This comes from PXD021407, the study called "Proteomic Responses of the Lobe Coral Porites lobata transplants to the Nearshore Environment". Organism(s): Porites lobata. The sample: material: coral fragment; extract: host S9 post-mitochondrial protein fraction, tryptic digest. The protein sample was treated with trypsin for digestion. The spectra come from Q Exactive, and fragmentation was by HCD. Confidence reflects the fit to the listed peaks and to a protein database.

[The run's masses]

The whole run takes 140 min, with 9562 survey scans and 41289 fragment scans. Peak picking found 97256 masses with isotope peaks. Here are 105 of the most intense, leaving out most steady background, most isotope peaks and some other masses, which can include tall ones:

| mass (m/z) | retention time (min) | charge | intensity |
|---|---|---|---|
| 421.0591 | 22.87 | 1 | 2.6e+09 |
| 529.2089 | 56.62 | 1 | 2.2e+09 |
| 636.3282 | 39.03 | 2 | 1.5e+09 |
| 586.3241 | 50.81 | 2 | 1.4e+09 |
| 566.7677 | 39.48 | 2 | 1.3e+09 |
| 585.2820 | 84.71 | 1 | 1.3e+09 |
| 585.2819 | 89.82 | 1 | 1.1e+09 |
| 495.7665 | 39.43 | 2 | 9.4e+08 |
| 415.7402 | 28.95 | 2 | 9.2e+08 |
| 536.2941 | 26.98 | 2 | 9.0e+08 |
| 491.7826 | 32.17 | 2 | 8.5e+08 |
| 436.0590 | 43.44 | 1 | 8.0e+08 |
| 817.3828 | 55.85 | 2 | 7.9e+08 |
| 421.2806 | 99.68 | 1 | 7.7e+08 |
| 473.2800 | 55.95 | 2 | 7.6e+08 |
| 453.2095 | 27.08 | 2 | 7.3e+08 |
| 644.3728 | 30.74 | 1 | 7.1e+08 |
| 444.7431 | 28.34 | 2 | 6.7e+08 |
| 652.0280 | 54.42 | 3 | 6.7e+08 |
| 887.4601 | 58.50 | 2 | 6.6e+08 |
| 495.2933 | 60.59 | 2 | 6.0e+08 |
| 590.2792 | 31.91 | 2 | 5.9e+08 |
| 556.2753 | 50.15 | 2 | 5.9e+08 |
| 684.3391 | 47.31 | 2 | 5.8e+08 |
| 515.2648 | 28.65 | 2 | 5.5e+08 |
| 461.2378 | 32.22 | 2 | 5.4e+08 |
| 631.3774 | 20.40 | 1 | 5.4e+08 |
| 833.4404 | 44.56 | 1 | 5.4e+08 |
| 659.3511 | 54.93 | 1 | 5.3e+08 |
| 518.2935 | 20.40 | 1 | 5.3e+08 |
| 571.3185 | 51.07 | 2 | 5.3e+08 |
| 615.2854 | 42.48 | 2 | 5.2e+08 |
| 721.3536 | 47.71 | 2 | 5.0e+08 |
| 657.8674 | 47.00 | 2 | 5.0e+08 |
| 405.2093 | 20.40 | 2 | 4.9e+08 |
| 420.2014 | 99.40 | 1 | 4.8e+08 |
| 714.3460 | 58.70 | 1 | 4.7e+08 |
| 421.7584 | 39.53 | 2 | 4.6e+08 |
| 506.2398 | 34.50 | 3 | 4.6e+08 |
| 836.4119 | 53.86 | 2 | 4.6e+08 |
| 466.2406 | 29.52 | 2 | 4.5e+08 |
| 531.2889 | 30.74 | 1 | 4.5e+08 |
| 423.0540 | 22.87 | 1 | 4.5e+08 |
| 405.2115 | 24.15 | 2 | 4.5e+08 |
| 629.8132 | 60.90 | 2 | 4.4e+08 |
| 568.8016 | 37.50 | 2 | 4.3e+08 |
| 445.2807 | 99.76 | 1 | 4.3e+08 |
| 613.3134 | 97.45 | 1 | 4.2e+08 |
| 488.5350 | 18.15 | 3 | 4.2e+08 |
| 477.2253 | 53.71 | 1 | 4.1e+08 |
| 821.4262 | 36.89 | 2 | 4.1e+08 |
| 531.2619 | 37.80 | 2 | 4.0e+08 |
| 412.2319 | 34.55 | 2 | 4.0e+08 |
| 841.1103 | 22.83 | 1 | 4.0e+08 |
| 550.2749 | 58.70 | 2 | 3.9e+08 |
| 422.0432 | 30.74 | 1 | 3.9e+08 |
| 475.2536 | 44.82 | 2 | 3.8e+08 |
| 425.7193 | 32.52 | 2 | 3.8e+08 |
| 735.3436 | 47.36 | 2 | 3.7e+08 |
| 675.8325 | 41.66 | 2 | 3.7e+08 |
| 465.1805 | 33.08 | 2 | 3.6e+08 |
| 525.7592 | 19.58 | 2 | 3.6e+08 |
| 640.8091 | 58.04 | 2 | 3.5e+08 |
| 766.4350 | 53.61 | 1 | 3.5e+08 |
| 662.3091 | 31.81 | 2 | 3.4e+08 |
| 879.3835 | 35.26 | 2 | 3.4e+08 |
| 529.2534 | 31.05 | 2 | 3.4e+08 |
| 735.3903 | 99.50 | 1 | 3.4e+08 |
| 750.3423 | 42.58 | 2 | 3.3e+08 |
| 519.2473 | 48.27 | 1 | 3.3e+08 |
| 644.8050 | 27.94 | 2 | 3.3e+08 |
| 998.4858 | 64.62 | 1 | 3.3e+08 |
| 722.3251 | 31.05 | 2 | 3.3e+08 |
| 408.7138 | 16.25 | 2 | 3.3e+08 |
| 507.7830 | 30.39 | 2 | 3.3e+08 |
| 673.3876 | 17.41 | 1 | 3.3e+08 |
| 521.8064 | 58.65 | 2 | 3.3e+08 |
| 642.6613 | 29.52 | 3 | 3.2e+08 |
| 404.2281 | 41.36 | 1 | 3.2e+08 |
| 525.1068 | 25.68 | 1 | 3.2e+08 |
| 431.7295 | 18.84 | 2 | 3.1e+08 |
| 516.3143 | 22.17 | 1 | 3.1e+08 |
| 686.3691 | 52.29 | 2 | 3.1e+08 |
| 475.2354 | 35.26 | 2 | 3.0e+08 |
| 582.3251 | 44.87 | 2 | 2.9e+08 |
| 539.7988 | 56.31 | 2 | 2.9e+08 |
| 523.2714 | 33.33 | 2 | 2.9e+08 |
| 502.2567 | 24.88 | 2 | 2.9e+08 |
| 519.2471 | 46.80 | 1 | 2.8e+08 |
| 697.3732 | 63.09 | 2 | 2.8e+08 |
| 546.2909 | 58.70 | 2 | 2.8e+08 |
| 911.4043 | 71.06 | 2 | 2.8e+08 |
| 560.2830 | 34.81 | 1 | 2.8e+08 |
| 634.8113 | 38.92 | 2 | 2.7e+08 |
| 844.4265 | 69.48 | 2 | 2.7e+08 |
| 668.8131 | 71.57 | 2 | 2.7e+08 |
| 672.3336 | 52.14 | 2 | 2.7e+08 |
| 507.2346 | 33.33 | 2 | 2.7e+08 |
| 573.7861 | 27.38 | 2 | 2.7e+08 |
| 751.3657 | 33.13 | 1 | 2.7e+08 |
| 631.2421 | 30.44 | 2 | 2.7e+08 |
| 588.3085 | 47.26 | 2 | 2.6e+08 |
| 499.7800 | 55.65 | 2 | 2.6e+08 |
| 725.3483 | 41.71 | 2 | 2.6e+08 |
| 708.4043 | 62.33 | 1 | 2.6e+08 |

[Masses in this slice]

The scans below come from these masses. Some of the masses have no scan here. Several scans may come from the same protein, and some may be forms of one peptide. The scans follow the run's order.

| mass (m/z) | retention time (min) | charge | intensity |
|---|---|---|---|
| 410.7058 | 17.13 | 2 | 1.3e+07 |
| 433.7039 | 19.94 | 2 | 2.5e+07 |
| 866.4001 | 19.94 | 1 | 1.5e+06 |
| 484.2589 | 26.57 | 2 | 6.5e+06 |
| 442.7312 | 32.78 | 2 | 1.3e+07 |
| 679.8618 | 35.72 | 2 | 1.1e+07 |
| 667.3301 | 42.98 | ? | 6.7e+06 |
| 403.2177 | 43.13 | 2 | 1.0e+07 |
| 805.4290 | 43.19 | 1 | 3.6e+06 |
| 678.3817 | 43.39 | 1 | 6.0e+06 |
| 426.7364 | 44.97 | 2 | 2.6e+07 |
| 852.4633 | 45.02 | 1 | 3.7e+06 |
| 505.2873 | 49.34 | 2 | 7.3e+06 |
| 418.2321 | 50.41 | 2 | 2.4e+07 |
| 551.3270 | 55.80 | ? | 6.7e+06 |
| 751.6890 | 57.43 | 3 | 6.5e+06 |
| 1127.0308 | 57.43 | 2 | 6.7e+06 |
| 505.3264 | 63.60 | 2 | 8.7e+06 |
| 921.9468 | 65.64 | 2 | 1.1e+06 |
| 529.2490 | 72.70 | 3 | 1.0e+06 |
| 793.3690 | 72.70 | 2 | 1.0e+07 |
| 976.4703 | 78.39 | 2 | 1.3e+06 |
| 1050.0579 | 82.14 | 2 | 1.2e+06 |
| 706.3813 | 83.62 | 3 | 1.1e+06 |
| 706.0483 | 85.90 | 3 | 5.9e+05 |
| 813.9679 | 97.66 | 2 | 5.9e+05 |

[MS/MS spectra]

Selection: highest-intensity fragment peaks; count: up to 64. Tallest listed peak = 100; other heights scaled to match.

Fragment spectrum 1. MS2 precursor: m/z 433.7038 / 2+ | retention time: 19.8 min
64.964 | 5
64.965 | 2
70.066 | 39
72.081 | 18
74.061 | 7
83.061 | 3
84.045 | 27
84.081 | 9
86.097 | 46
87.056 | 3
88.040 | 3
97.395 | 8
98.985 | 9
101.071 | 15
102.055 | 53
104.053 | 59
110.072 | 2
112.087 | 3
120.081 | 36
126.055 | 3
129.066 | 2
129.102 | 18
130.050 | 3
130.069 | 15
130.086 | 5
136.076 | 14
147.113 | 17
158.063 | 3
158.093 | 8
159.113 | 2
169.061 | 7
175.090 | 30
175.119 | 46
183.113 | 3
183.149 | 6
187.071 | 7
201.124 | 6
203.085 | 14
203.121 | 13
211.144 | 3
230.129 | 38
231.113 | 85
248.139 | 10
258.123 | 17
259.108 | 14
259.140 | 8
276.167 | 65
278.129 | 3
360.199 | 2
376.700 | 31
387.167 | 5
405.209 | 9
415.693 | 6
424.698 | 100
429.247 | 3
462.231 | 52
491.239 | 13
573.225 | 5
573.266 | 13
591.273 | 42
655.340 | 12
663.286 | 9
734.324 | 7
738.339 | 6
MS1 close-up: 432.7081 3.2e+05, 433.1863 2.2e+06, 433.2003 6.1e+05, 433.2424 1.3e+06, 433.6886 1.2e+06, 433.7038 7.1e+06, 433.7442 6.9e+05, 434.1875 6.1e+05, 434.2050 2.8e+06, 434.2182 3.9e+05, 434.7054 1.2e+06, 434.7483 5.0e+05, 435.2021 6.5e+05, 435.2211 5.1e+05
Proposed peptide: QFEGETR
Estimated confidence: firm, 99%
Fragment assignments: 74.061 -> Imm-T; 84.045 -> Imm-E-18; 101.071 -> a1; 102.055 -> Imm-E; 112.087 -> Imm-R-17; 120.081 -> Imm-F; 158.093 -> y1-17; 169.061 -> int. EG-18; 175.119 -> y1; 187.071 -> int. EG; 248.139 -> a2; 258.123 -> b2-18; 259.108 -> b2-17; 259.140 -> y2-17; 276.167 -> y2; 387.167 -> b3-18; 405.209 -> y3; 424.698 -> precursor-18(2+); 462.231 -> y4; 573.225 -> b5-18; 573.266 -> y5-18; 591.273 -> y5; 738.339 -> y6

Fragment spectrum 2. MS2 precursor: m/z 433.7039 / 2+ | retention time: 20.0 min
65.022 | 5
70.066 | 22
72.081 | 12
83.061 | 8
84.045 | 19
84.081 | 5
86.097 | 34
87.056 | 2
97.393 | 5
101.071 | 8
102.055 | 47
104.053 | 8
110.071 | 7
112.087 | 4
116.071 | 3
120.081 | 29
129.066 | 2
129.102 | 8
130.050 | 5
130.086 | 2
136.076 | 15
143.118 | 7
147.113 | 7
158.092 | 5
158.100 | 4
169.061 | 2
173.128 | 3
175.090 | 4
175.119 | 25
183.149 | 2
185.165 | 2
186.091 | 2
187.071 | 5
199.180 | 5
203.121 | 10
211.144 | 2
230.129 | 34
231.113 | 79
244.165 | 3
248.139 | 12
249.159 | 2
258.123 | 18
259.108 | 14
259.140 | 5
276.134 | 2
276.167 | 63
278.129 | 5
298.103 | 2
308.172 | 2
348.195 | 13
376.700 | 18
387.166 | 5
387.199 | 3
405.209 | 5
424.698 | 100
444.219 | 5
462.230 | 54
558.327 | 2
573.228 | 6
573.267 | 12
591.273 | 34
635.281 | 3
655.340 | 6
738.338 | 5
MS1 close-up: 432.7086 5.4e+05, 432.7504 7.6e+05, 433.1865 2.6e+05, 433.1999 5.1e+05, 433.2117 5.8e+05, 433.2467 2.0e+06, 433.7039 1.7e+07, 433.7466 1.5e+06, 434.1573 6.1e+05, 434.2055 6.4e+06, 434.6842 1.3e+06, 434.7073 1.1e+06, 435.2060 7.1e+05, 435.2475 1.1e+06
The same precursor as scan 1 and at about the same time. The peaks in common include scan 1's y1, y2, y3, y4, y5 and y6.
Proposed peptide: QFEGETR
Estimated confidence: firm, 99%
Fragment assignments: 84.045 -> Imm-E-18; 101.071 -> a1; 102.055 -> Imm-E; 112.087 -> Imm-R-17; 120.081 -> Imm-F; 158.092 -> y1-17; 169.061 -> int. EG-18; 175.119 -> y1; 187.071 -> int. EG; 248.139 -> a2; 258.123 -> b2-18; 259.108 -> b2-17; 259.140 -> y2-17; 276.134 -> b2; 276.167 -> y2; 387.166 -> b3-18; 387.199 -> y3-18; 405.209 -> y3; 424.698 -> precursor-18(2+); 444.219 -> y4-18; 462.230 -> y4; 573.228 -> b5-18; 573.267 -> y5-18; 591.273 -> y5; 738.338 -> y6

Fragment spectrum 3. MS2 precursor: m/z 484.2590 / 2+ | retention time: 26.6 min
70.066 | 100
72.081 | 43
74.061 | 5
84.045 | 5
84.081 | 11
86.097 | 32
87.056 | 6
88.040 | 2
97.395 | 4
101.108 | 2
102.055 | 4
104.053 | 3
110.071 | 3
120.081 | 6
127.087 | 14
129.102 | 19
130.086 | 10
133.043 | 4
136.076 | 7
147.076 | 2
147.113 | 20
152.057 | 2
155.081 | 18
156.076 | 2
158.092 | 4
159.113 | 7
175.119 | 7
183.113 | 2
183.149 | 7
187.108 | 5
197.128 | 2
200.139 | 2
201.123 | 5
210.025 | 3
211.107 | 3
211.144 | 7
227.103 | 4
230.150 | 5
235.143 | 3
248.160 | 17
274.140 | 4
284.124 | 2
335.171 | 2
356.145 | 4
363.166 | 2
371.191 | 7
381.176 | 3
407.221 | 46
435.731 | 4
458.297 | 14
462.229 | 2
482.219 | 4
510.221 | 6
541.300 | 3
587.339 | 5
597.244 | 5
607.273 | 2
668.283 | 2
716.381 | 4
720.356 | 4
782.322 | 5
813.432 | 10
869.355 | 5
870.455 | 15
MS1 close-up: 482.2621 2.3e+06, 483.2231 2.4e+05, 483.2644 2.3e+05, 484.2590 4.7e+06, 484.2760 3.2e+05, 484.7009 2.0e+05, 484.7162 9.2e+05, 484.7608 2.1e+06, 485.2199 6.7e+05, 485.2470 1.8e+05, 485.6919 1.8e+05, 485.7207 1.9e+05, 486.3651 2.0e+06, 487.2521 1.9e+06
Proposed peptide: PGPEEPITK
Estimated confidence: firm, 99%
Fragment assignments: 70.066 -> Imm-P; 74.061 -> Imm-T; 84.045 -> Imm-E-18; 84.081 -> Imm-K-17; 86.097 -> Imm-L/I; 101.108 -> Imm-K; 102.055 -> Imm-E; 127.087 -> a2; 129.102 -> y1-18; 130.086 -> y1-17; 147.113 -> y1; 155.081 -> b2; 183.149 -> int. PI-28; 211.144 -> int. PI; 227.103 -> int. PE; 230.150 -> y2-18; 248.160 -> y2; 284.124 -> int. GPE; 356.145 -> int. PEE; 363.166 -> b4-18; 381.176 -> b4; 407.221 -> y7(2+); 435.731 -> y8(2+); 458.297 -> y4; 510.221 -> b5; 587.339 -> y5; 607.273 -> b6; 716.381 -> y6; 720.356 -> b7; 813.432 -> y7; 870.455 -> y8
Probably mixed in: VSNADC(cam)FR, charge 2, m/z 484.72; its peaks: 175.119 -> y1; 187.108 -> b2; 482.219 -> y3; 597.244 -> y4; 668.283 -> y5; 782.322 -> y6; 869.355 -> y7

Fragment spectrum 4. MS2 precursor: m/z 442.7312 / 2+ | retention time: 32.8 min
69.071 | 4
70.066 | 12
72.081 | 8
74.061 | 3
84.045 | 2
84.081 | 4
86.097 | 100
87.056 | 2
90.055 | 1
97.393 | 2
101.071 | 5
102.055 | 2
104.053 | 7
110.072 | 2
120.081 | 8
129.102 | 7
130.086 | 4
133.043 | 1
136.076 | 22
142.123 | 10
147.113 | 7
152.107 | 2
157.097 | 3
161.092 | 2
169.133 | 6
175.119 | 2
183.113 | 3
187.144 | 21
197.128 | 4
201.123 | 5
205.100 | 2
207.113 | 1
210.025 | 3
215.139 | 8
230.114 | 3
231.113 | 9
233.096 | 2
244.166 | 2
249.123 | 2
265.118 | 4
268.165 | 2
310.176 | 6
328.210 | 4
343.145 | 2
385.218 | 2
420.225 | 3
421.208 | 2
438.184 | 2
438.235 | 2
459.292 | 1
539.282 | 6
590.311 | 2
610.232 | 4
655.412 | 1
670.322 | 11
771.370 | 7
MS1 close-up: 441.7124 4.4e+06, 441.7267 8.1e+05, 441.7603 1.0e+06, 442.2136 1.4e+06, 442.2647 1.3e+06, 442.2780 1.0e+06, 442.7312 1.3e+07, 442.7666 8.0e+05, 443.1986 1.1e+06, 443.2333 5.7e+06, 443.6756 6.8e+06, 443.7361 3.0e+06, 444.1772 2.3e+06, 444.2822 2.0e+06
Proposed peptide: ITMTQYK
Estimated confidence: firm, 99%
Fragment assignments: 74.061 -> Imm-T; 84.045 -> Imm-Q-17; 84.081 -> Imm-K-17; 86.097 -> Imm-L/I; 101.071 -> Imm-Q; 104.053 -> Imm-M; 129.102 -> y1-18; 130.086 -> y1-17; 136.076 -> Imm-Y; 147.113 -> y1; 187.144 -> a2; 197.128 -> b2-18; 205.100 -> int. TM-28; 215.139 -> b2; 230.114 -> int. TQ; 233.096 -> int. TM; 310.176 -> y2; 420.225 -> y3-18; 421.208 -> y3-17; 438.235 -> y3; 539.282 -> y4; 670.322 -> y5; 771.370 -> y6

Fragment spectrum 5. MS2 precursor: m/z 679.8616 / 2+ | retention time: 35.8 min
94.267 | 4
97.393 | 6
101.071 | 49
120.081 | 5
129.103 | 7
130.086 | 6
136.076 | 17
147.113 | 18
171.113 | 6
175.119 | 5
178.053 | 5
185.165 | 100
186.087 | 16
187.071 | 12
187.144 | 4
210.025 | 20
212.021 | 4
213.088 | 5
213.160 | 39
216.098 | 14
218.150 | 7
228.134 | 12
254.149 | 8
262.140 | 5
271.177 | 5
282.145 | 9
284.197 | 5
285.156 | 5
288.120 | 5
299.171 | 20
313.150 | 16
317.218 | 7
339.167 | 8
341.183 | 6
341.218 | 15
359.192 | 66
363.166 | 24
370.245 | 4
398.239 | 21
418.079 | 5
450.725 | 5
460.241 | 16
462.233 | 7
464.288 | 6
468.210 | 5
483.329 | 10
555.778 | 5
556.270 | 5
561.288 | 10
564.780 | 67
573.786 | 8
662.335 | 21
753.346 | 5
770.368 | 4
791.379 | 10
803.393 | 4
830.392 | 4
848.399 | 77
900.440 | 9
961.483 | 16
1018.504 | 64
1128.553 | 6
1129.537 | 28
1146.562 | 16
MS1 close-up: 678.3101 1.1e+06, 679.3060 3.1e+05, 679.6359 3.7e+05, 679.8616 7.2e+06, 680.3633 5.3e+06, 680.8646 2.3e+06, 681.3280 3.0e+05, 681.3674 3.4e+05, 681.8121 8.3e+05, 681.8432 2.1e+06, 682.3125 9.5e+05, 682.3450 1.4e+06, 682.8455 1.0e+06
Proposed peptide: LVQGIGETTTPDK
Estimated confidence: firm, 99%
Fragment assignments: 101.071 -> Imm-Q; 129.103 -> y1-18; 130.086 -> y1-17; 147.113 -> y1; 171.113 -> int. GI; 185.165 -> a2; 186.087 -> int. QG; 187.071 -> int. GE; 213.088 -> int. PD; 213.160 -> b2; 228.134 -> int. VQ; 262.140 -> y2; 285.156 -> int. VQG; 288.120 -> int. GET; 299.171 -> int. QGI; 341.183 -> y3-18; 341.218 -> b3; 359.192 -> y3; 370.245 -> a4; 398.239 -> b4; 460.241 -> y4; 561.288 -> y5; 564.780 -> y11-18(2+); 573.786 -> y11(2+); 662.335 -> y6; 791.379 -> y7; 830.392 -> y8-18; 848.399 -> y8; 961.483 -> y9; 1018.504 -> y10; 1128.553 -> y11-18; 1129.537 -> y11-17; 1146.562 -> y11

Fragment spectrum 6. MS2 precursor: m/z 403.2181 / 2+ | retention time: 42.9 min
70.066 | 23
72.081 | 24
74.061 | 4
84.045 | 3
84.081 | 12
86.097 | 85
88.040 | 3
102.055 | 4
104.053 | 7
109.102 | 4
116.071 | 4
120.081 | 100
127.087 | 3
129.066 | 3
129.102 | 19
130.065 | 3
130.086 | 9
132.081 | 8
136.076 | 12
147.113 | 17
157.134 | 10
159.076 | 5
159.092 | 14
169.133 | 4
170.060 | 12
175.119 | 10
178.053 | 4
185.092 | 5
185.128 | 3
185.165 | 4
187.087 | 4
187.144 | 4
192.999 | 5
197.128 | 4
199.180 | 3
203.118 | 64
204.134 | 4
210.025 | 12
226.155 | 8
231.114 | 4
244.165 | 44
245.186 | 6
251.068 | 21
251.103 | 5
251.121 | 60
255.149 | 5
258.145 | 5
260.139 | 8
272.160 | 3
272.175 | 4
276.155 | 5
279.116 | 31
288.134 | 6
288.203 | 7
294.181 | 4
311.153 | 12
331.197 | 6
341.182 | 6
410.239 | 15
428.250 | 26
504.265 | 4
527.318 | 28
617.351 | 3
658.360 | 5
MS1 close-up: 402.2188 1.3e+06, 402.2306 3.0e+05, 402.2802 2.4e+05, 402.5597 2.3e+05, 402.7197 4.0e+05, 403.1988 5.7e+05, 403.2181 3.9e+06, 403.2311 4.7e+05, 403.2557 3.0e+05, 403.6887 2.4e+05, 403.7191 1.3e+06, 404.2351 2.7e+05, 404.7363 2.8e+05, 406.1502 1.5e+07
Proposed peptide: FMVPSPK
Estimated confidence: firm, 99%
Fragment assignments: 70.066 -> Imm-P; 72.081 -> Imm-V; 84.081 -> Imm-K-17; 104.053 -> Imm-M; 120.081 -> Imm-F; 129.102 -> y1-18; 130.086 -> y1-17; 147.113 -> y1; 169.133 -> int. VP-28; 185.092 -> int. PS; 197.128 -> int. VP; 226.155 -> y2-18; 231.114 -> int. MV; 244.165 -> y2; 251.121 -> a2; 279.116 -> b2; 331.197 -> y3; 410.239 -> y4-18; 428.250 -> y4; 527.318 -> y5; 658.360 -> y6

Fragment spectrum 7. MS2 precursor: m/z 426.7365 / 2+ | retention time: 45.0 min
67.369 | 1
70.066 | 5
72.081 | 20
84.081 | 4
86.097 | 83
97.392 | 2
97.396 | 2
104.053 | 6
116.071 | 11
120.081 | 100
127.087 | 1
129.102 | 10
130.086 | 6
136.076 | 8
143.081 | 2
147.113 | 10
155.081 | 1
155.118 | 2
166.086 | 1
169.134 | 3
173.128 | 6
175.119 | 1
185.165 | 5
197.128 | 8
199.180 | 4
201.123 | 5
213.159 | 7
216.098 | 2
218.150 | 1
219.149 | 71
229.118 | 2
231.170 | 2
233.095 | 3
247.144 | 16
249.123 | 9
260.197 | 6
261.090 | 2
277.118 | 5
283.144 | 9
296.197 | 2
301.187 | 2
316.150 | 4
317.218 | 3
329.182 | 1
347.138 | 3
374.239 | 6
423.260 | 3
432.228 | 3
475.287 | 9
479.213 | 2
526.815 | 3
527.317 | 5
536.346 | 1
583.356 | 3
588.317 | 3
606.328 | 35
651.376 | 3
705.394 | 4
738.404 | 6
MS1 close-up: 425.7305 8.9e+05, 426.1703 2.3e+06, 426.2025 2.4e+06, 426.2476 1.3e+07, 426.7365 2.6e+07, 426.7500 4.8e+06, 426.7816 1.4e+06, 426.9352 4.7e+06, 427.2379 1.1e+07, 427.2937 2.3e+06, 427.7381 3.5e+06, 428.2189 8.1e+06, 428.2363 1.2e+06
Proposed peptide: FVMTGGLK
Estimated confidence: firm, 99%
Fragment assignments: 72.081 -> Imm-V; 84.081 -> Imm-K-17; 86.097 -> Imm-L/I; 104.053 -> Imm-M; 120.081 -> Imm-F; 129.102 -> y1-18; 130.086 -> y1-17; 147.113 -> y1; 216.098 -> int. TGG; 219.149 -> a2; 233.095 -> int. MT; 247.144 -> b2; 260.197 -> y2; 317.218 -> y3; 329.182 -> int. TGGL; 347.138 -> int. MTGG; 374.239 -> y4; 475.287 -> y5; 588.317 -> y6-18; 606.328 -> y6; 705.394 -> y7

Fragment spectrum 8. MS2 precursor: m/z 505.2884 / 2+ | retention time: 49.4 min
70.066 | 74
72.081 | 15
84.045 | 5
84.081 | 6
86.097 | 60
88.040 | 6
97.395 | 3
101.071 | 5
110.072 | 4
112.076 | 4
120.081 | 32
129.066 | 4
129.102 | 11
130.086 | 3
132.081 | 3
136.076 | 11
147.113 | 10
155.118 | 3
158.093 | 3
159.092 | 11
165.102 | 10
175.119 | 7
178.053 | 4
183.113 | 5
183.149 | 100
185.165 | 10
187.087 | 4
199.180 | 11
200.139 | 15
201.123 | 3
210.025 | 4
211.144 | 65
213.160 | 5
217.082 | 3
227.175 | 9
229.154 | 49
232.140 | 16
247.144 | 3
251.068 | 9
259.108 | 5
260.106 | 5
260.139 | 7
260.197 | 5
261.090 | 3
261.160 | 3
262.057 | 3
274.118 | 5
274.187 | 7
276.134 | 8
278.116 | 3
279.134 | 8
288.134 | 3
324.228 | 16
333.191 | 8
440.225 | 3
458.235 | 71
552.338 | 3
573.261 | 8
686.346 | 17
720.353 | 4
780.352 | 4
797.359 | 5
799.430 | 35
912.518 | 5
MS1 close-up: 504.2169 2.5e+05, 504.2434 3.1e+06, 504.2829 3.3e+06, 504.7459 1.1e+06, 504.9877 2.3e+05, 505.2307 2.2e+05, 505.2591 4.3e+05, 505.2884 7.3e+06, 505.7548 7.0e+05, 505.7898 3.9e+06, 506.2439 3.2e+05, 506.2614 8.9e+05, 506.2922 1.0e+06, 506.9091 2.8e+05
Proposed peptide: PIILDPEGR
Estimated confidence: firm, 99%
Fragment assignments: 70.066 -> Imm-P; 84.045 -> Imm-E-18; 86.097 -> Imm-L/I; 88.040 -> Imm-D; 158.093 -> y1-17; 175.119 -> y1; 183.149 -> a2; 199.180 -> int. II-28; 211.144 -> b2; 227.175 -> int. II; 232.140 -> y2; 324.228 -> b3; 440.225 -> y4-18; 458.235 -> y4; 552.338 -> b5; 573.261 -> y5; 686.346 -> y6; 799.430 -> y7; 912.518 -> y8

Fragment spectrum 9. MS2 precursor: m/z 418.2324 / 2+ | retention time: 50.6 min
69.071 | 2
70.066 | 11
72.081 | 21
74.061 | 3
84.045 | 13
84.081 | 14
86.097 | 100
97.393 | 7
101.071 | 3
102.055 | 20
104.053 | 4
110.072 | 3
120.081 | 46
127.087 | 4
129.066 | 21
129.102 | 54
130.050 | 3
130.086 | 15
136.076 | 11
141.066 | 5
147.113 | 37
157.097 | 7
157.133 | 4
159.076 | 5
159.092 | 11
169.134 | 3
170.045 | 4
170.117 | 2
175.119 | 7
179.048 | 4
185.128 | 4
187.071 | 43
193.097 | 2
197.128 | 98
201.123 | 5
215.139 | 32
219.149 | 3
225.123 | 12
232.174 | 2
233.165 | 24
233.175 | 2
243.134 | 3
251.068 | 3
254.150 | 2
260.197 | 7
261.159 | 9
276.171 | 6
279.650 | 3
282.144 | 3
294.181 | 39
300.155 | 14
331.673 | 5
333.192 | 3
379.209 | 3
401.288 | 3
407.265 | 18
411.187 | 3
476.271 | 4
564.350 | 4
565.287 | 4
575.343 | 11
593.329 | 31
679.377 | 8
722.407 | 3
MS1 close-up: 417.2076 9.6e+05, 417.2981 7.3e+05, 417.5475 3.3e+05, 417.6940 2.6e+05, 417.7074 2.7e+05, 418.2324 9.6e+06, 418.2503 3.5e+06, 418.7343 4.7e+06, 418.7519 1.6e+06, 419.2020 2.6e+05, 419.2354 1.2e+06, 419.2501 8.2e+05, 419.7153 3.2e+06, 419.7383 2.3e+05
Proposed peptide: EIGEIFK
Estimated confidence: fair, 80%
Competing matches: other (speculative, 20%)
Fragment assignments: 84.045 -> Imm-E-18; 84.081 -> Imm-K-17; 86.097 -> Imm-L/I; 102.055 -> a1; 120.081 -> Imm-F; 129.102 -> y1-18; 130.086 -> y1-17; 147.113 -> y1; 159.076 -> int. GE-28; 187.071 -> int. GE; 215.139 -> a2; 225.123 -> b2-18; 233.165 -> int. IF-28; 243.134 -> b2; 261.159 -> int. IF; 276.171 -> y2-18; 282.144 -> b3-18; 294.181 -> y2; 300.155 -> b3; 407.265 -> y3; 411.187 -> b4-18; 593.329 -> y5

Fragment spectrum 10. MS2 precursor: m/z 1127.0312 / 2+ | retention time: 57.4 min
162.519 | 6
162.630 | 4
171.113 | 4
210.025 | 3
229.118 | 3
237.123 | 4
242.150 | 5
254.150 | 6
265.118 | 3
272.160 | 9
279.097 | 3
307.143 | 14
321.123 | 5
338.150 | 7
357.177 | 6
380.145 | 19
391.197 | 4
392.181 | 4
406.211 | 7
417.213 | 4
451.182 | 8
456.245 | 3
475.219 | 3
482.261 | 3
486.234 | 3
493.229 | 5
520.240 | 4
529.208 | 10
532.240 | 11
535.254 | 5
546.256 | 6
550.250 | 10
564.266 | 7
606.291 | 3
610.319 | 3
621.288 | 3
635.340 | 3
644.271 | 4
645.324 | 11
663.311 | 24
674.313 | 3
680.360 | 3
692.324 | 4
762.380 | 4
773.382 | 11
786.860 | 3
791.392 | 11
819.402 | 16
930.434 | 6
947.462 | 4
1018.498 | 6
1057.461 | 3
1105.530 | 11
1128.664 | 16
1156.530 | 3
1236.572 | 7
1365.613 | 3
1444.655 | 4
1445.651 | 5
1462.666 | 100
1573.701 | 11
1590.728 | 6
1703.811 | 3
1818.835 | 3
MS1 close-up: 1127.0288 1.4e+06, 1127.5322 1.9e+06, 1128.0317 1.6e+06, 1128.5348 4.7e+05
Proposed peptide: VATYDLQPEMSAQGVGAEVC(cam)K
Estimated confidence: firm, 99%
Fragment assignments: 171.113 -> b2; 229.118 -> int. DL; 237.123 -> int. TY-28; 242.150 -> int. LQ; 254.150 -> b3-18; 265.118 -> int. TY; 272.160 -> b3; 279.097 -> int. YD; 307.143 -> y2; 357.177 -> int. DLQ; 380.145 -> int. TYD; 392.181 -> int. YDL; 406.211 -> y3; 417.213 -> b4-18; 451.182 -> int. ATYD; 493.229 -> int. TYDL; 520.240 -> int. YDLQ; 532.240 -> b5-18; 535.254 -> y4; 550.250 -> b5; 606.291 -> y5; 644.271 -> int. PEMSAQ; 645.324 -> b6-18; 663.311 -> y6; 762.380 -> y7; 773.382 -> b7-18; 786.860 -> y15-18(2+); 791.392 -> b7; 819.402 -> y8; 930.434 -> y9-17; 947.462 -> y9; 1018.498 -> y10; 1105.530 -> y11; 1236.572 -> y12; 1365.613 -> y13; 1444.655 -> y14-18; 1445.651 -> y14-17; 1462.666 -> y14; 1703.811 -> y16; 1818.835 -> y17

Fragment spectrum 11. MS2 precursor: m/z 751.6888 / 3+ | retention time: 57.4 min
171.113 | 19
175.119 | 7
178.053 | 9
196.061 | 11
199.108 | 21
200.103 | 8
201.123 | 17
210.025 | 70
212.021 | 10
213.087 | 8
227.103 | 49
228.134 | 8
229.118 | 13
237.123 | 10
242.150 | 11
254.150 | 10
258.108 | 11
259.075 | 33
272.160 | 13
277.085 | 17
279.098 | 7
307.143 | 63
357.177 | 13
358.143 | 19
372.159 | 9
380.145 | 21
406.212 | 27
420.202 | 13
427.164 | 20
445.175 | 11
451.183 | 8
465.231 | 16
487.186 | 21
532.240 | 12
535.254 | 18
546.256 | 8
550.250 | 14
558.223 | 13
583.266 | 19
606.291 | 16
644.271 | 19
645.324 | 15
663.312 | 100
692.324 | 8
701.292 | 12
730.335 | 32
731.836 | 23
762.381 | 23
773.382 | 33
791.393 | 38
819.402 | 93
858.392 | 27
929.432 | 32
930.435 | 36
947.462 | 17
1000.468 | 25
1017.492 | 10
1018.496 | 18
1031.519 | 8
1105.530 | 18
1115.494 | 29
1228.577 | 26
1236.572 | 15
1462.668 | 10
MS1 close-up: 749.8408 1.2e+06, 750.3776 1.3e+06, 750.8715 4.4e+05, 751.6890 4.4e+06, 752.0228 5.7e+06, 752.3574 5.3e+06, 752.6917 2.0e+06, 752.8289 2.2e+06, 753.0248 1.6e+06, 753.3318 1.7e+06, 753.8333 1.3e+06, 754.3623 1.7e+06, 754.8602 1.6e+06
Same neutral mass as scan 10, at another charge and at about the same time. Recurring here: scan 10's y6, y7, y8, y9, y10, y11, y12 and y14.
Proposed peptide: VATYDLQPEMSAQGVGAEVC(cam)K
Estimated confidence: firm, 99%
Fragment assignments: 171.113 -> b2; 199.108 -> int. PE-28; 200.103 -> int. AQ; 201.123 -> int. DL-28; 227.103 -> int. PE; 228.134 -> int. VGA; 229.118 -> int. DL; 242.150 -> int. LQ; 254.150 -> b3-18; 258.108 -> int. GAE; 272.160 -> b3; 279.098 -> int. YD; 307.143 -> y2; 357.177 -> int. DLQ; 358.143 -> int. PEM; 380.145 -> int. TYD; 406.212 -> y3; 445.175 -> int. PEMS; 451.183 -> int. ATYD; 465.231 -> y9-18(2+); 532.240 -> b5-18; 535.254 -> y4; 550.250 -> b5; 606.291 -> y5; 644.271 -> int. PEMSAQ; 645.324 -> b6-18; 663.312 -> y6; 731.836 -> y14(2+); 762.381 -> y7; 773.382 -> b7-18; 791.393 -> b7; 819.402 -> y8; 930.435 -> y9-17; 947.462 -> y9; 1000.468 -> b9-17; 1017.492 -> b9; 1018.496 -> y10; 1105.530 -> y11; 1236.572 -> y12; 1462.668 -> y14

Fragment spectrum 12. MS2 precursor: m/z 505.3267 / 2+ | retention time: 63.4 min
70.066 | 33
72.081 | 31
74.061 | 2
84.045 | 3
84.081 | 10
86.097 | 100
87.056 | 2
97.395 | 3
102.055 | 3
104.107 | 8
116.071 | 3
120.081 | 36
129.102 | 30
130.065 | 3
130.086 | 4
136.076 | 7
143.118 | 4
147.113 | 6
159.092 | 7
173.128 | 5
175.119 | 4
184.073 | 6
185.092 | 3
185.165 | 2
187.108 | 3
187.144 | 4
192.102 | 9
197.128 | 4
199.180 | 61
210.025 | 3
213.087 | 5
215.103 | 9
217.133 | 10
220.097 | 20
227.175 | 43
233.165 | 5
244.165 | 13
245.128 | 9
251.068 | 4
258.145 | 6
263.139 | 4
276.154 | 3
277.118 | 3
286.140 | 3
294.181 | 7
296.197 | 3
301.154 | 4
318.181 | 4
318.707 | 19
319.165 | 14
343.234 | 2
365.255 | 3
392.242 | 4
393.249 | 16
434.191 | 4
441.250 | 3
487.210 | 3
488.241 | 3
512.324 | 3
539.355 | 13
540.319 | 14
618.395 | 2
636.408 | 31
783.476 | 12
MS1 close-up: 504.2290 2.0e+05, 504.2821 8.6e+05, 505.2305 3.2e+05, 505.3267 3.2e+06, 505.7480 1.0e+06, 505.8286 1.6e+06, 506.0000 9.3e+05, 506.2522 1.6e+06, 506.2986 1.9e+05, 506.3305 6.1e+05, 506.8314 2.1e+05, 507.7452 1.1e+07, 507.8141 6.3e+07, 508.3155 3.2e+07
Proposed peptide: ILFPPVVPK
Estimated confidence: firm, 99%
Fragment assignments: 70.066 -> Imm-P; 72.081 -> Imm-V; 84.081 -> Imm-K-17; 86.097 -> Imm-L/I; 120.081 -> Imm-F; 129.102 -> y1-18; 130.086 -> y1-17; 147.113 -> y1; 197.128 -> int. PV; 199.180 -> a2; 217.133 -> int. FP-28; 227.175 -> b2; 244.165 -> y2; 245.128 -> int. FP; 294.181 -> int. PPV; 296.197 -> int. PVV; 318.707 -> y6(2+); 343.234 -> y3; 392.242 -> y7(2+); 393.249 -> int. PPVV; 441.250 -> int. FPPV; 539.355 -> y5; 636.408 -> y6; 783.476 -> y7

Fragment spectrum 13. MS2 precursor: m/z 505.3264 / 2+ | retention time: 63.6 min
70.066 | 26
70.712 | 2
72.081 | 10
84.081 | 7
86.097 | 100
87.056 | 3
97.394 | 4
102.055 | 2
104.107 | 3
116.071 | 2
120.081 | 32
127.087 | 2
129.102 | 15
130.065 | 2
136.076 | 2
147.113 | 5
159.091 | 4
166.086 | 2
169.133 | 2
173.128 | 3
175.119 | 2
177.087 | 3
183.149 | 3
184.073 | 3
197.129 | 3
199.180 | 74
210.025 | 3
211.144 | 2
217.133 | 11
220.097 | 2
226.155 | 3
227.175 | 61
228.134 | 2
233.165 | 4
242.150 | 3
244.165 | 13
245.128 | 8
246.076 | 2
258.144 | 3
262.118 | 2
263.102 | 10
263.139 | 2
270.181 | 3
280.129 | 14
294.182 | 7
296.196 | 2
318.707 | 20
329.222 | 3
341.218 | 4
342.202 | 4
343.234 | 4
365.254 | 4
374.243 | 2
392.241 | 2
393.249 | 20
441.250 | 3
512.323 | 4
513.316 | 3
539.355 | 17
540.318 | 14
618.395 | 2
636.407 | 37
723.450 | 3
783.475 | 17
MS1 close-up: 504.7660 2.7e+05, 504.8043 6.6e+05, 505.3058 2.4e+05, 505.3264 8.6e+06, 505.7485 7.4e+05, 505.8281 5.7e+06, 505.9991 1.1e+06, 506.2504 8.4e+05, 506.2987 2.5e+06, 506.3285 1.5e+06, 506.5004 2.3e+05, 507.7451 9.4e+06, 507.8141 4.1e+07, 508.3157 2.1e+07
Same precursor as scan 12 and at about the same time. Recurring here: that scan's y1, y2, y3, y5, y6, y6(2+), y7 and y7(2+).
Proposed peptide: ILFPPVVPK
Estimated confidence: firm, 99%
Fragment assignments: 70.066 -> Imm-P; 72.081 -> Imm-V; 84.081 -> Imm-K-17; 86.097 -> Imm-L/I; 120.081 -> Imm-F; 129.102 -> y1-18; 147.113 -> y1; 169.133 -> int. PV-28; 197.129 -> int. PV; 199.180 -> a2; 217.133 -> int. FP-28; 226.155 -> y2-18; 227.175 -> b2; 244.165 -> y2; 245.128 -> int. FP; 270.181 -> y5(2+); 294.182 -> int. PPV; 296.196 -> int. PVV; 318.707 -> y6(2+); 343.234 -> y3; 374.243 -> b3; 392.241 -> y7(2+); 393.249 -> int. PPVV; 441.250 -> int. FPPV; 539.355 -> y5; 636.407 -> y6; 783.475 -> y7

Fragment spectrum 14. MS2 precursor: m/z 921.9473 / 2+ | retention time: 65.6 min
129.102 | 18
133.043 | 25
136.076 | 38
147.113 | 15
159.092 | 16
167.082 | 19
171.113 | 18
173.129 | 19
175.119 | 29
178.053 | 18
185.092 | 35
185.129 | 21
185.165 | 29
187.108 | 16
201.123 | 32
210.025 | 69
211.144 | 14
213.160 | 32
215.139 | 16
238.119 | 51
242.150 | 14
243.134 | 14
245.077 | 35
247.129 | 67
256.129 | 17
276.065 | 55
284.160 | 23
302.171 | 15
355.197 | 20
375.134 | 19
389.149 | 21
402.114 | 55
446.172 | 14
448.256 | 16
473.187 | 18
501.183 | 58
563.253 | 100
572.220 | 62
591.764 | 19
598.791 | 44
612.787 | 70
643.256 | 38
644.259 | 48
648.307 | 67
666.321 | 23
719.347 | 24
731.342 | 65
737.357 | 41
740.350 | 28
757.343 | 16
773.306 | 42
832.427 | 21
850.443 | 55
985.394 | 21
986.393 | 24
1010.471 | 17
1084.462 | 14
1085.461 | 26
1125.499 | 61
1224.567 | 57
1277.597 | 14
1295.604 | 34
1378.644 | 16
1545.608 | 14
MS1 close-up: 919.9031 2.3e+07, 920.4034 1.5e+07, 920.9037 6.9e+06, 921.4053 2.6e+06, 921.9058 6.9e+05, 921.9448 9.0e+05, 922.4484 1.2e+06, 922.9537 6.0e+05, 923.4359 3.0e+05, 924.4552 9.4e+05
Proposed peptide: EITHNAALC(cam)DVATTVLD
Estimated confidence: firm, 99%
Fragment assignments: 133.043 -> Imm-C(cam); 215.139 -> a2; 243.134 -> b2; 247.129 -> y2; 284.160 -> int. TTV-18; 302.171 -> int. TTV; 375.134 -> int. C(cam)DV; 389.149 -> int. LC(cam)D; 446.172 -> int. C(cam)DVA; 563.253 -> b10(2+); 612.787 -> b11(2+); 648.307 -> b12(2+); 666.321 -> b6; 719.347 -> b7-18; 737.357 -> b7; 740.350 -> b14-18(2+); 832.427 -> b8-18; 850.443 -> b8; 1010.471 -> b9; 1125.499 -> b10; 1224.567 -> b11; 1277.597 -> b12-18; 1295.604 -> b12; 1378.644 -> b13-18

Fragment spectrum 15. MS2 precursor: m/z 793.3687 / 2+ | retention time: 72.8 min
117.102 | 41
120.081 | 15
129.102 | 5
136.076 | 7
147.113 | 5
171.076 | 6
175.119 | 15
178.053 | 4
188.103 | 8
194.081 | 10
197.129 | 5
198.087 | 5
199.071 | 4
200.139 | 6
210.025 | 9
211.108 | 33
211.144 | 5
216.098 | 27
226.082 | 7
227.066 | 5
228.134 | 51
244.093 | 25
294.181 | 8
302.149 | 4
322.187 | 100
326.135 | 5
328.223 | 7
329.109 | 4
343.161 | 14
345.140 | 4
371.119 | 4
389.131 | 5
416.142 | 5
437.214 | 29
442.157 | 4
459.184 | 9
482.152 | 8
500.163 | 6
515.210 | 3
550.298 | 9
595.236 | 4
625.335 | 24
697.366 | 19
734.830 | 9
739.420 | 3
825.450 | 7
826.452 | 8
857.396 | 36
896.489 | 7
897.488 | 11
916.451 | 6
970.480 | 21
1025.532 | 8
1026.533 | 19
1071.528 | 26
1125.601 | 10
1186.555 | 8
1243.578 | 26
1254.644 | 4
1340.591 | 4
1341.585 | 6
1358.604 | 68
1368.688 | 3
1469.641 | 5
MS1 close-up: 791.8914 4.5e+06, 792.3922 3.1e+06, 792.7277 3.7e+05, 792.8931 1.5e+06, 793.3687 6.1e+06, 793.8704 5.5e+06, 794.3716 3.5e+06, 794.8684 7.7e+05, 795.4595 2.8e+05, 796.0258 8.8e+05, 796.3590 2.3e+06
Proposed peptide: VQDGDTLC(cam)FIDFR
Estimated confidence: firm, 99%
Fragment assignments: 120.081 -> Imm-F; 175.119 -> y1; 200.139 -> a2; 211.108 -> b2-17; 228.134 -> b2; 244.093 -> int. QD; 322.187 -> y2; 326.135 -> b3-17; 343.161 -> b3; 389.131 -> int. DGDT; 416.142 -> int. QDGD; 437.214 -> y3; 515.210 -> b5; 550.298 -> y4; 697.366 -> y5; 734.830 -> y12-18(2+); 857.396 -> y6; 970.480 -> y7; 1071.528 -> y8; 1186.555 -> y9; 1243.578 -> y10; 1340.591 -> y11-18; 1341.585 -> y11-17; 1358.604 -> y11; 1469.641 -> y12-17
Probably mixed in: NTNEVEASLPSFFK, charge 2, m/z 791.89; its peaks: 147.113 -> y1; 216.098 -> b2; 294.181 -> y2; 459.184 -> b4; 625.335 -> y5; 825.450 -> y7; 896.489 -> y8; 1025.532 -> y9

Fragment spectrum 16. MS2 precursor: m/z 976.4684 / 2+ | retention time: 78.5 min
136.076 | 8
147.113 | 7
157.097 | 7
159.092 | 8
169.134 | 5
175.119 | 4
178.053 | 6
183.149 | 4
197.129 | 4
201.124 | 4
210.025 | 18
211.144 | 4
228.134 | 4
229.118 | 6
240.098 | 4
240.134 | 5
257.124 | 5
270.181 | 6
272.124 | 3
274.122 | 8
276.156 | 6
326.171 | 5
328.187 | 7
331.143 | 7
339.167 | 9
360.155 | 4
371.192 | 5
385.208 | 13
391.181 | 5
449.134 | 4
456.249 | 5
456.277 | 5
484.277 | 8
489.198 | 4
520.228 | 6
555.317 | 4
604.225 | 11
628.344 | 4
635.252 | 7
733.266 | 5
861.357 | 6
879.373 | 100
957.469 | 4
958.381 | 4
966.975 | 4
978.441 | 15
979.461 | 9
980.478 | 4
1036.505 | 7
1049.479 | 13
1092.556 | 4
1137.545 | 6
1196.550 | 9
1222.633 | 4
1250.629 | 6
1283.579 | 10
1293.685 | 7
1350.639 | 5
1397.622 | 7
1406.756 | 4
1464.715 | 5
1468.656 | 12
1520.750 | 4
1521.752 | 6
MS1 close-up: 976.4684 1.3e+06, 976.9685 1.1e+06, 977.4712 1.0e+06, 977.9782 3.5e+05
Proposed peptide: GVLDVANSFAVPFDEDEK
Estimated confidence: firm, 99%
Fragment assignments: 147.113 -> y1; 157.097 -> b2; 169.134 -> int. VP-28; 197.129 -> int. VP; 201.124 -> int. LD-28; 229.118 -> int. LD; 270.181 -> b3; 276.156 -> y2; 328.187 -> int. VLD; 360.155 -> int. PFD; 385.208 -> b4; 391.181 -> y3; 484.277 -> b5; 489.198 -> int. PFDE; 520.228 -> y4; 555.317 -> b6; 604.225 -> int. PFDED; 635.252 -> y5; 733.266 -> int. PFDEDE; 861.357 -> y7-18; 879.373 -> y7; 957.469 -> b10-17; 978.441 -> y8; 1049.479 -> y9; 1196.550 -> y10; 1283.579 -> y11; 1397.622 -> y12; 1468.656 -> y13

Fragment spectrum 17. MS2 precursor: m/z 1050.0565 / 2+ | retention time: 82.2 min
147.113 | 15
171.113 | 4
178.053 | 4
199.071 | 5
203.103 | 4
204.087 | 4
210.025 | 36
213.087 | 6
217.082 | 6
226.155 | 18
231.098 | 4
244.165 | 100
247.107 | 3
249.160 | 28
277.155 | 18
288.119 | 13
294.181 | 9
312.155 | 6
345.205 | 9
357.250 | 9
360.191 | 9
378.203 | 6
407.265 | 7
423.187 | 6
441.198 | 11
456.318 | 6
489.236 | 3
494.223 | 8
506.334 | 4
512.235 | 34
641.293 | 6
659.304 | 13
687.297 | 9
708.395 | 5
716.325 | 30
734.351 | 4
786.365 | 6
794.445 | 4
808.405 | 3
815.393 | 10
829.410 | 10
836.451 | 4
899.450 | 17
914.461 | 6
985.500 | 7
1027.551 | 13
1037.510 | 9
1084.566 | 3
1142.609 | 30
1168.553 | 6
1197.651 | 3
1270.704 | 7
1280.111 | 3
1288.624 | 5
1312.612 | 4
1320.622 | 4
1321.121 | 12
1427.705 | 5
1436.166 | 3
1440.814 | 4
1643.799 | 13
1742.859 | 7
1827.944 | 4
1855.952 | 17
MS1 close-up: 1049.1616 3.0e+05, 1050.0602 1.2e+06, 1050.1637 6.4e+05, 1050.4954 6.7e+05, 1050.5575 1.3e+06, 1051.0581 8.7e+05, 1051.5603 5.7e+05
Proposed peptide: (pyro)-QISEAFGIKPPFETDVIPK
Estimated confidence: firm, 99%
Fragment assignments: 147.113 -> y1; 171.113 -> int. GI; 199.071 -> int. SE-18; 203.103 -> int. ET-28; 213.087 -> int. ET-18; 217.082 -> int. SE; 226.155 -> y2-18; 231.098 -> int. ET; 244.165 -> y2; 288.119 -> int. SEA; 312.155 -> b3; 357.250 -> y3; 423.187 -> b4-18; 441.198 -> b4; 456.318 -> y4; 494.223 -> b5-18; 512.235 -> b5; 641.293 -> b6-18; 659.304 -> b6; 687.297 -> int. PPFETD; 716.325 -> b7; 794.445 -> y14(2+); 829.410 -> b8; 1027.551 -> y9-18; 1142.609 -> y10; 1270.704 -> y11; 1440.814 -> y13; 1643.799 -> b15; 1742.859 -> b16; 1827.944 -> a17; 1855.952 -> b17

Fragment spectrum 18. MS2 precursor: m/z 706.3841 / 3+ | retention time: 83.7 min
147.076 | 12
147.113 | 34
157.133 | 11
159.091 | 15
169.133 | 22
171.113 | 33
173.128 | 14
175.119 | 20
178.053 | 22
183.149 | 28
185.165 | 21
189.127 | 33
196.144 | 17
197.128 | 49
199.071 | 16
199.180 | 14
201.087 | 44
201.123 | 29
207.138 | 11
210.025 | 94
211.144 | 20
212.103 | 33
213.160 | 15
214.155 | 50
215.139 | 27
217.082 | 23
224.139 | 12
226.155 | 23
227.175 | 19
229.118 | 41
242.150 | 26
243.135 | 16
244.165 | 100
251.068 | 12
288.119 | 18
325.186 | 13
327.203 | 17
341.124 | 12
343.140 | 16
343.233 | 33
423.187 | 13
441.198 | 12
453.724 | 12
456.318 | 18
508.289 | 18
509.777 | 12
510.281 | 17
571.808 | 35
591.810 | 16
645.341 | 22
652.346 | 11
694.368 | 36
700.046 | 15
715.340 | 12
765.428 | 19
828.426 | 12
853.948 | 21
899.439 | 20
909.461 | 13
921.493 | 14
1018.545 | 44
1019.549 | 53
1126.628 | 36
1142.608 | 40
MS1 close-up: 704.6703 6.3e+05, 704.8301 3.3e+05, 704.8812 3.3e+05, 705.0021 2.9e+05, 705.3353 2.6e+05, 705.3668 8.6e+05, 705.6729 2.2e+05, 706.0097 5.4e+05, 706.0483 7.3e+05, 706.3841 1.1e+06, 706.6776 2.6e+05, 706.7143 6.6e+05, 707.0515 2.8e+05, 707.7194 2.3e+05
Proposed peptide: QISEAFGIKPPFETDVIPK isolated at M+1
Estimated confidence: good, 90%
Fragment assignments: 147.113 -> y1; 214.155 -> a2; 224.139 -> b2-18; 226.155 -> y2-18; 242.150 -> b2; 244.165 -> y2; 288.119 -> int. SEA; 441.198 -> b4-17; 456.318 -> y4; 571.808 -> y10(2+); 700.046 -> precursor-18(3+); 715.340 -> b7-18; 828.426 -> b8-18; 1142.608 -> y10

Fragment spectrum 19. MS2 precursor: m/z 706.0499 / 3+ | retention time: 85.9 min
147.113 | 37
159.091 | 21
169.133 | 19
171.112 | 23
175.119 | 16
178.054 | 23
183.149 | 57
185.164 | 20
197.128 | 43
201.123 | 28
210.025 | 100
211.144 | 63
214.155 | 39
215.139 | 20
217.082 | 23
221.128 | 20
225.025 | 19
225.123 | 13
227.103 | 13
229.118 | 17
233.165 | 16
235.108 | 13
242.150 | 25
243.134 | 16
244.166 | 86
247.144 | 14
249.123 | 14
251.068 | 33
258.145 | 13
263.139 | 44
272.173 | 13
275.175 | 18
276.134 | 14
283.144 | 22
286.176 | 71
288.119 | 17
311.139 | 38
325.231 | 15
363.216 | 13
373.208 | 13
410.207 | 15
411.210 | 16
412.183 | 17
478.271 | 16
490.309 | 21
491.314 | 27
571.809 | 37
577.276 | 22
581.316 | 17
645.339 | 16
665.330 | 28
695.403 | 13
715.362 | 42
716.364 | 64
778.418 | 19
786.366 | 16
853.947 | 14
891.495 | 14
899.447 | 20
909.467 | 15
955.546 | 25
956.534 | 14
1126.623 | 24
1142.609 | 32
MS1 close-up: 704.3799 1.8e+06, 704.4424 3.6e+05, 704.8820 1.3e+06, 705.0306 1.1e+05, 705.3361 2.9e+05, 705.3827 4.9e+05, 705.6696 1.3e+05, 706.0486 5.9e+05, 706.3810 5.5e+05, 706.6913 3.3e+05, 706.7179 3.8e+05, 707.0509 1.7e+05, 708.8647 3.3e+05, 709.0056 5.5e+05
Relative to scan 17, the neutral mass is about 17.03 Da heavier. Shared peaks include scan 17's y1, y2 and y10.
Proposed peptide: QISEAFGIKPPFETDVIPK
Estimated confidence: good, 90%
Fragment assignments: 147.113 -> y1; 214.155 -> a2; 225.123 -> b2-17; 242.150 -> b2; 244.166 -> y2; 276.134 -> int. AFG; 286.176 -> y5(2+); 288.119 -> int. SEA; 571.809 -> y10(2+); 1142.609 -> y10

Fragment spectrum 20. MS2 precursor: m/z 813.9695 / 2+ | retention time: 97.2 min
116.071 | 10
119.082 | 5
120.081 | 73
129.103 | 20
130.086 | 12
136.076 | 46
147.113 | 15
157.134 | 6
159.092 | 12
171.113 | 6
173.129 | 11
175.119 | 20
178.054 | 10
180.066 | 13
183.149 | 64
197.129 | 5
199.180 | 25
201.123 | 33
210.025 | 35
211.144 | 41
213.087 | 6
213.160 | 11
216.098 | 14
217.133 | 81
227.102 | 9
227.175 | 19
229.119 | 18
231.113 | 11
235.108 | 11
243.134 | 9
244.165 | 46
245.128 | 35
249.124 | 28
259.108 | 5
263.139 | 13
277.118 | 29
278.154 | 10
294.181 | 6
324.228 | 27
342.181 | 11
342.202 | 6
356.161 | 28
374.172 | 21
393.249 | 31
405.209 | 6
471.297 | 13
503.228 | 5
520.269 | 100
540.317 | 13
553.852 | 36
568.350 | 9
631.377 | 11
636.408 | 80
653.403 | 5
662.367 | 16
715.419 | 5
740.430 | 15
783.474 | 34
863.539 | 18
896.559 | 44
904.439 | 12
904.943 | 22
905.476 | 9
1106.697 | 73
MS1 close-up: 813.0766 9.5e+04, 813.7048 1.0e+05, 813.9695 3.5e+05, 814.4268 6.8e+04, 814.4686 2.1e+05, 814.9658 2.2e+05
Against scan 12, this peptide measures about 617.29 Da heavier. Recurring here: that scan's y1, y2, y6 and y7.
Proposed peptide: EFPFPILFPPVVPK
Estimated confidence: firm, 99%
Fragment assignments: 120.081 -> Imm-F; 129.103 -> y1-18; 130.086 -> y1-17; 147.113 -> y1; 244.165 -> y2; 249.124 -> a2; 259.108 -> b2-18; 277.118 -> b2; 294.181 -> int. PPV; 324.228 -> int. PIL; 342.181 -> int. PFP; 356.161 -> b3-18; 374.172 -> b3; 393.249 -> int. PPVV; 471.297 -> int. FPIL; 503.228 -> b4-18; 553.852 -> y10(2+); 568.350 -> int. PFPIL; 636.408 -> y6; 715.419 -> int. PFPILF; 783.474 -> y7; 896.559 -> y8; 1106.697 -> y10

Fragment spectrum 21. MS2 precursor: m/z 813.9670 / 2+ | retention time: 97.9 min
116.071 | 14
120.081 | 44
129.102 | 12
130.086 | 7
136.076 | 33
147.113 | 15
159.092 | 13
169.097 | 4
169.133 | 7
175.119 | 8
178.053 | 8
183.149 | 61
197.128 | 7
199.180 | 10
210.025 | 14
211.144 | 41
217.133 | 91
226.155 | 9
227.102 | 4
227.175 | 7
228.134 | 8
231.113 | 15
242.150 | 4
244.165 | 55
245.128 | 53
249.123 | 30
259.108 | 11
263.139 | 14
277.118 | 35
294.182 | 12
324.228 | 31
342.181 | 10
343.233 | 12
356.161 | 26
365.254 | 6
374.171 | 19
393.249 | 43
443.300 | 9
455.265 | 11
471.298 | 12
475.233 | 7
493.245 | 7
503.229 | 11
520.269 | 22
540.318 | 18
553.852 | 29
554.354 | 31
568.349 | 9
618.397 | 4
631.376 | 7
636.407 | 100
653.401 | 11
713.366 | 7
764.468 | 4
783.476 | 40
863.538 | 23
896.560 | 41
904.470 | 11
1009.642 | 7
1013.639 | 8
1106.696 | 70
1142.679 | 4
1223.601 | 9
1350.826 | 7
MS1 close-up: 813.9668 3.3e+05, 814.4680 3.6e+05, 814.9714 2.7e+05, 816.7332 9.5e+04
Same precursor as scan 20. The peaks in common include that scan's b3, y1, y2, y6, y7, y8, y10 and y10(2+).
Proposed peptide: EFPFPILFPPVVPK
Estimated confidence: firm, 99%
Fragment assignments: 120.081 -> Imm-F; 129.102 -> y1-18; 130.086 -> y1-17; 147.113 -> y1; 169.133 -> int. PV-28; 183.149 -> int. PI-28; 197.128 -> int. PV; 199.180 -> int. IL-28; 211.144 -> int. PI; 217.133 -> int. FP-28; 226.155 -> y2-18; 227.175 -> int. IL; 244.165 -> y2; 245.128 -> int. FP; 249.123 -> a2; 259.108 -> b2-18; 277.118 -> b2; 294.182 -> int. PPV; 324.228 -> int. PIL; 342.181 -> int. PFP; 343.233 -> y3; 356.161 -> b3-18; 374.171 -> b3; 393.249 -> int. PPVV; 455.265 -> int. PFPI; 471.298 -> int. FPIL; 503.229 -> b4-18; 553.852 -> y10(2+); 554.354 -> y10(2+) iso1; 568.349 -> int. PFPIL; 636.407 -> y6; 713.366 -> b6-18; 783.476 -> y7; 896.560 -> y8; 1009.642 -> y9; 1106.696 -> y10; 1350.826 -> y12

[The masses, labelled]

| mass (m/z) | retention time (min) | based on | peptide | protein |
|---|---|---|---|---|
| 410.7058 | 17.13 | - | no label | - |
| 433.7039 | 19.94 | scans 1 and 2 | QFEGETR | phosphoglycerate mutase (2,3-diphosphoglycerate-independent) (A0ABN8NUB7) |
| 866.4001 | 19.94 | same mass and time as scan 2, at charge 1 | QFEGETR | phosphoglycerate mutase (2,3-diphosphoglycerate-independent) (A0ABN8NUB7) |
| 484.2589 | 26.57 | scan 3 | PGPEEPITK | MPN domain-containing protein (A0ABN8NV55) |
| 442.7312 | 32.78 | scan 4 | ITMTQYK | phosphoglycerate mutase (2,3-diphosphoglycerate-independent) (A0ABN8NUB7) |
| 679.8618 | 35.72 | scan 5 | LVQGIGETTTPDK | phosphoglycerate mutase (2,3-diphosphoglycerate-independent) (A0ABN8NUB7) |
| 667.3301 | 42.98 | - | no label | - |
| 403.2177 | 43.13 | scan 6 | FMVPSPK | phosphoglycerate mutase (2,3-diphosphoglycerate-independent) (A0ABN8NUB7) |
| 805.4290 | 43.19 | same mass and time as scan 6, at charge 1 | FMVPSPK | phosphoglycerate mutase (2,3-diphosphoglycerate-independent) (A0ABN8NUB7) |
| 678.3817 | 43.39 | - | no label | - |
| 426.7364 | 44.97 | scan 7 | FVMTGGLK | phosphoglycerate mutase (2,3-diphosphoglycerate-independent) (A0ABN8NUB7) |
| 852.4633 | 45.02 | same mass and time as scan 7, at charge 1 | FVMTGGLK | phosphoglycerate mutase (2,3-diphosphoglycerate-independent) (A0ABN8NUB7) |
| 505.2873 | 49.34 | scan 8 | PIILDPEGR | phosphoglycerate mutase (2,3-diphosphoglycerate-independent) (A0ABN8NUB7) |
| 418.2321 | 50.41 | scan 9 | EIGEIFK (uncertain) | phosphoglycerate mutase (2,3-diphosphoglycerate-independent) (A0ABN8NUB7), if the peptide is right |
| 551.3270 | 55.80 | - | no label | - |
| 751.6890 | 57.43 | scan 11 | VATYDLQPEMSAQGVGAEVC(cam)K | phosphoglycerate mutase (2,3-diphosphoglycerate-independent) (A0ABN8NUB7) |
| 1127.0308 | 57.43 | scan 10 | VATYDLQPEMSAQGVGAEVC(cam)K | phosphoglycerate mutase (2,3-diphosphoglycerate-independent) (A0ABN8NUB7) |
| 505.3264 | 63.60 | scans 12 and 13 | ILFPPVVPK | phosphoglycerate mutase (2,3-diphosphoglycerate-independent) (A0ABN8NUB7) |
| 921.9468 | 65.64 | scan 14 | EITHNAALC(cam)DVATTVLD | phosphoglycerate mutase (2,3-diphosphoglycerate-independent) (A0ABN8NUB7) |
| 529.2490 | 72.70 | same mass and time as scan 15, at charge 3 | VQDGDTLC(cam)FIDFR | phosphoglycerate mutase (2,3-diphosphoglycerate-independent) (A0ABN8NUB7) |
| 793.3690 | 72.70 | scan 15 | VQDGDTLC(cam)FIDFR | phosphoglycerate mutase (2,3-diphosphoglycerate-independent) (A0ABN8NUB7) |
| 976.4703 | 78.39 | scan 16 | GVLDVANSFAVPFDEDEK | MPN domain-containing protein (A0ABN8NV55) |
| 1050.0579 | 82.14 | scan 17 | (pyro)-QISEAFGIKPPFETDVIPK | phosphoglycerate mutase (2,3-diphosphoglycerate-independent) (A0ABN8NUB7) |
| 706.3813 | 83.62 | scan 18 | QISEAFGIKPPFETDVIPK isolated at M+1 | phosphoglycerate mutase (2,3-diphosphoglycerate-independent) (A0ABN8NUB7) |
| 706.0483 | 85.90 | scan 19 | QISEAFGIKPPFETDVIPK | phosphoglycerate mutase (2,3-diphosphoglycerate-independent) (A0ABN8NUB7) |
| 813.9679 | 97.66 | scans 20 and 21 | EFPFPILFPPVVPK | phosphoglycerate mutase (2,3-diphosphoglycerate-independent) (A0ABN8NUB7) |

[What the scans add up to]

- Scans 1, 2, 4, 5, 6, 7, 8, 10, 11, 12, 13, 14, 15, 17, 18, 19, 20 and 21: 12 peptides of phosphoglycerate mutase (2,3-diphosphoglycerate-independent) (PLOB_00025406, A0ABN8NUB7). These scans cover residues 209-221, 245-266, 272-290, 295-301, 303-316, 353-387, 471-478 and 481-497 of its 515 residues. Scan 9 may belong here too.
- Scans 3 and 16: 2 peptides of MPN domain-containing protein (PLOB_00027368, A0ABN8NV55). These scans cover residues 2-10 and 48-65 of its 334 residues.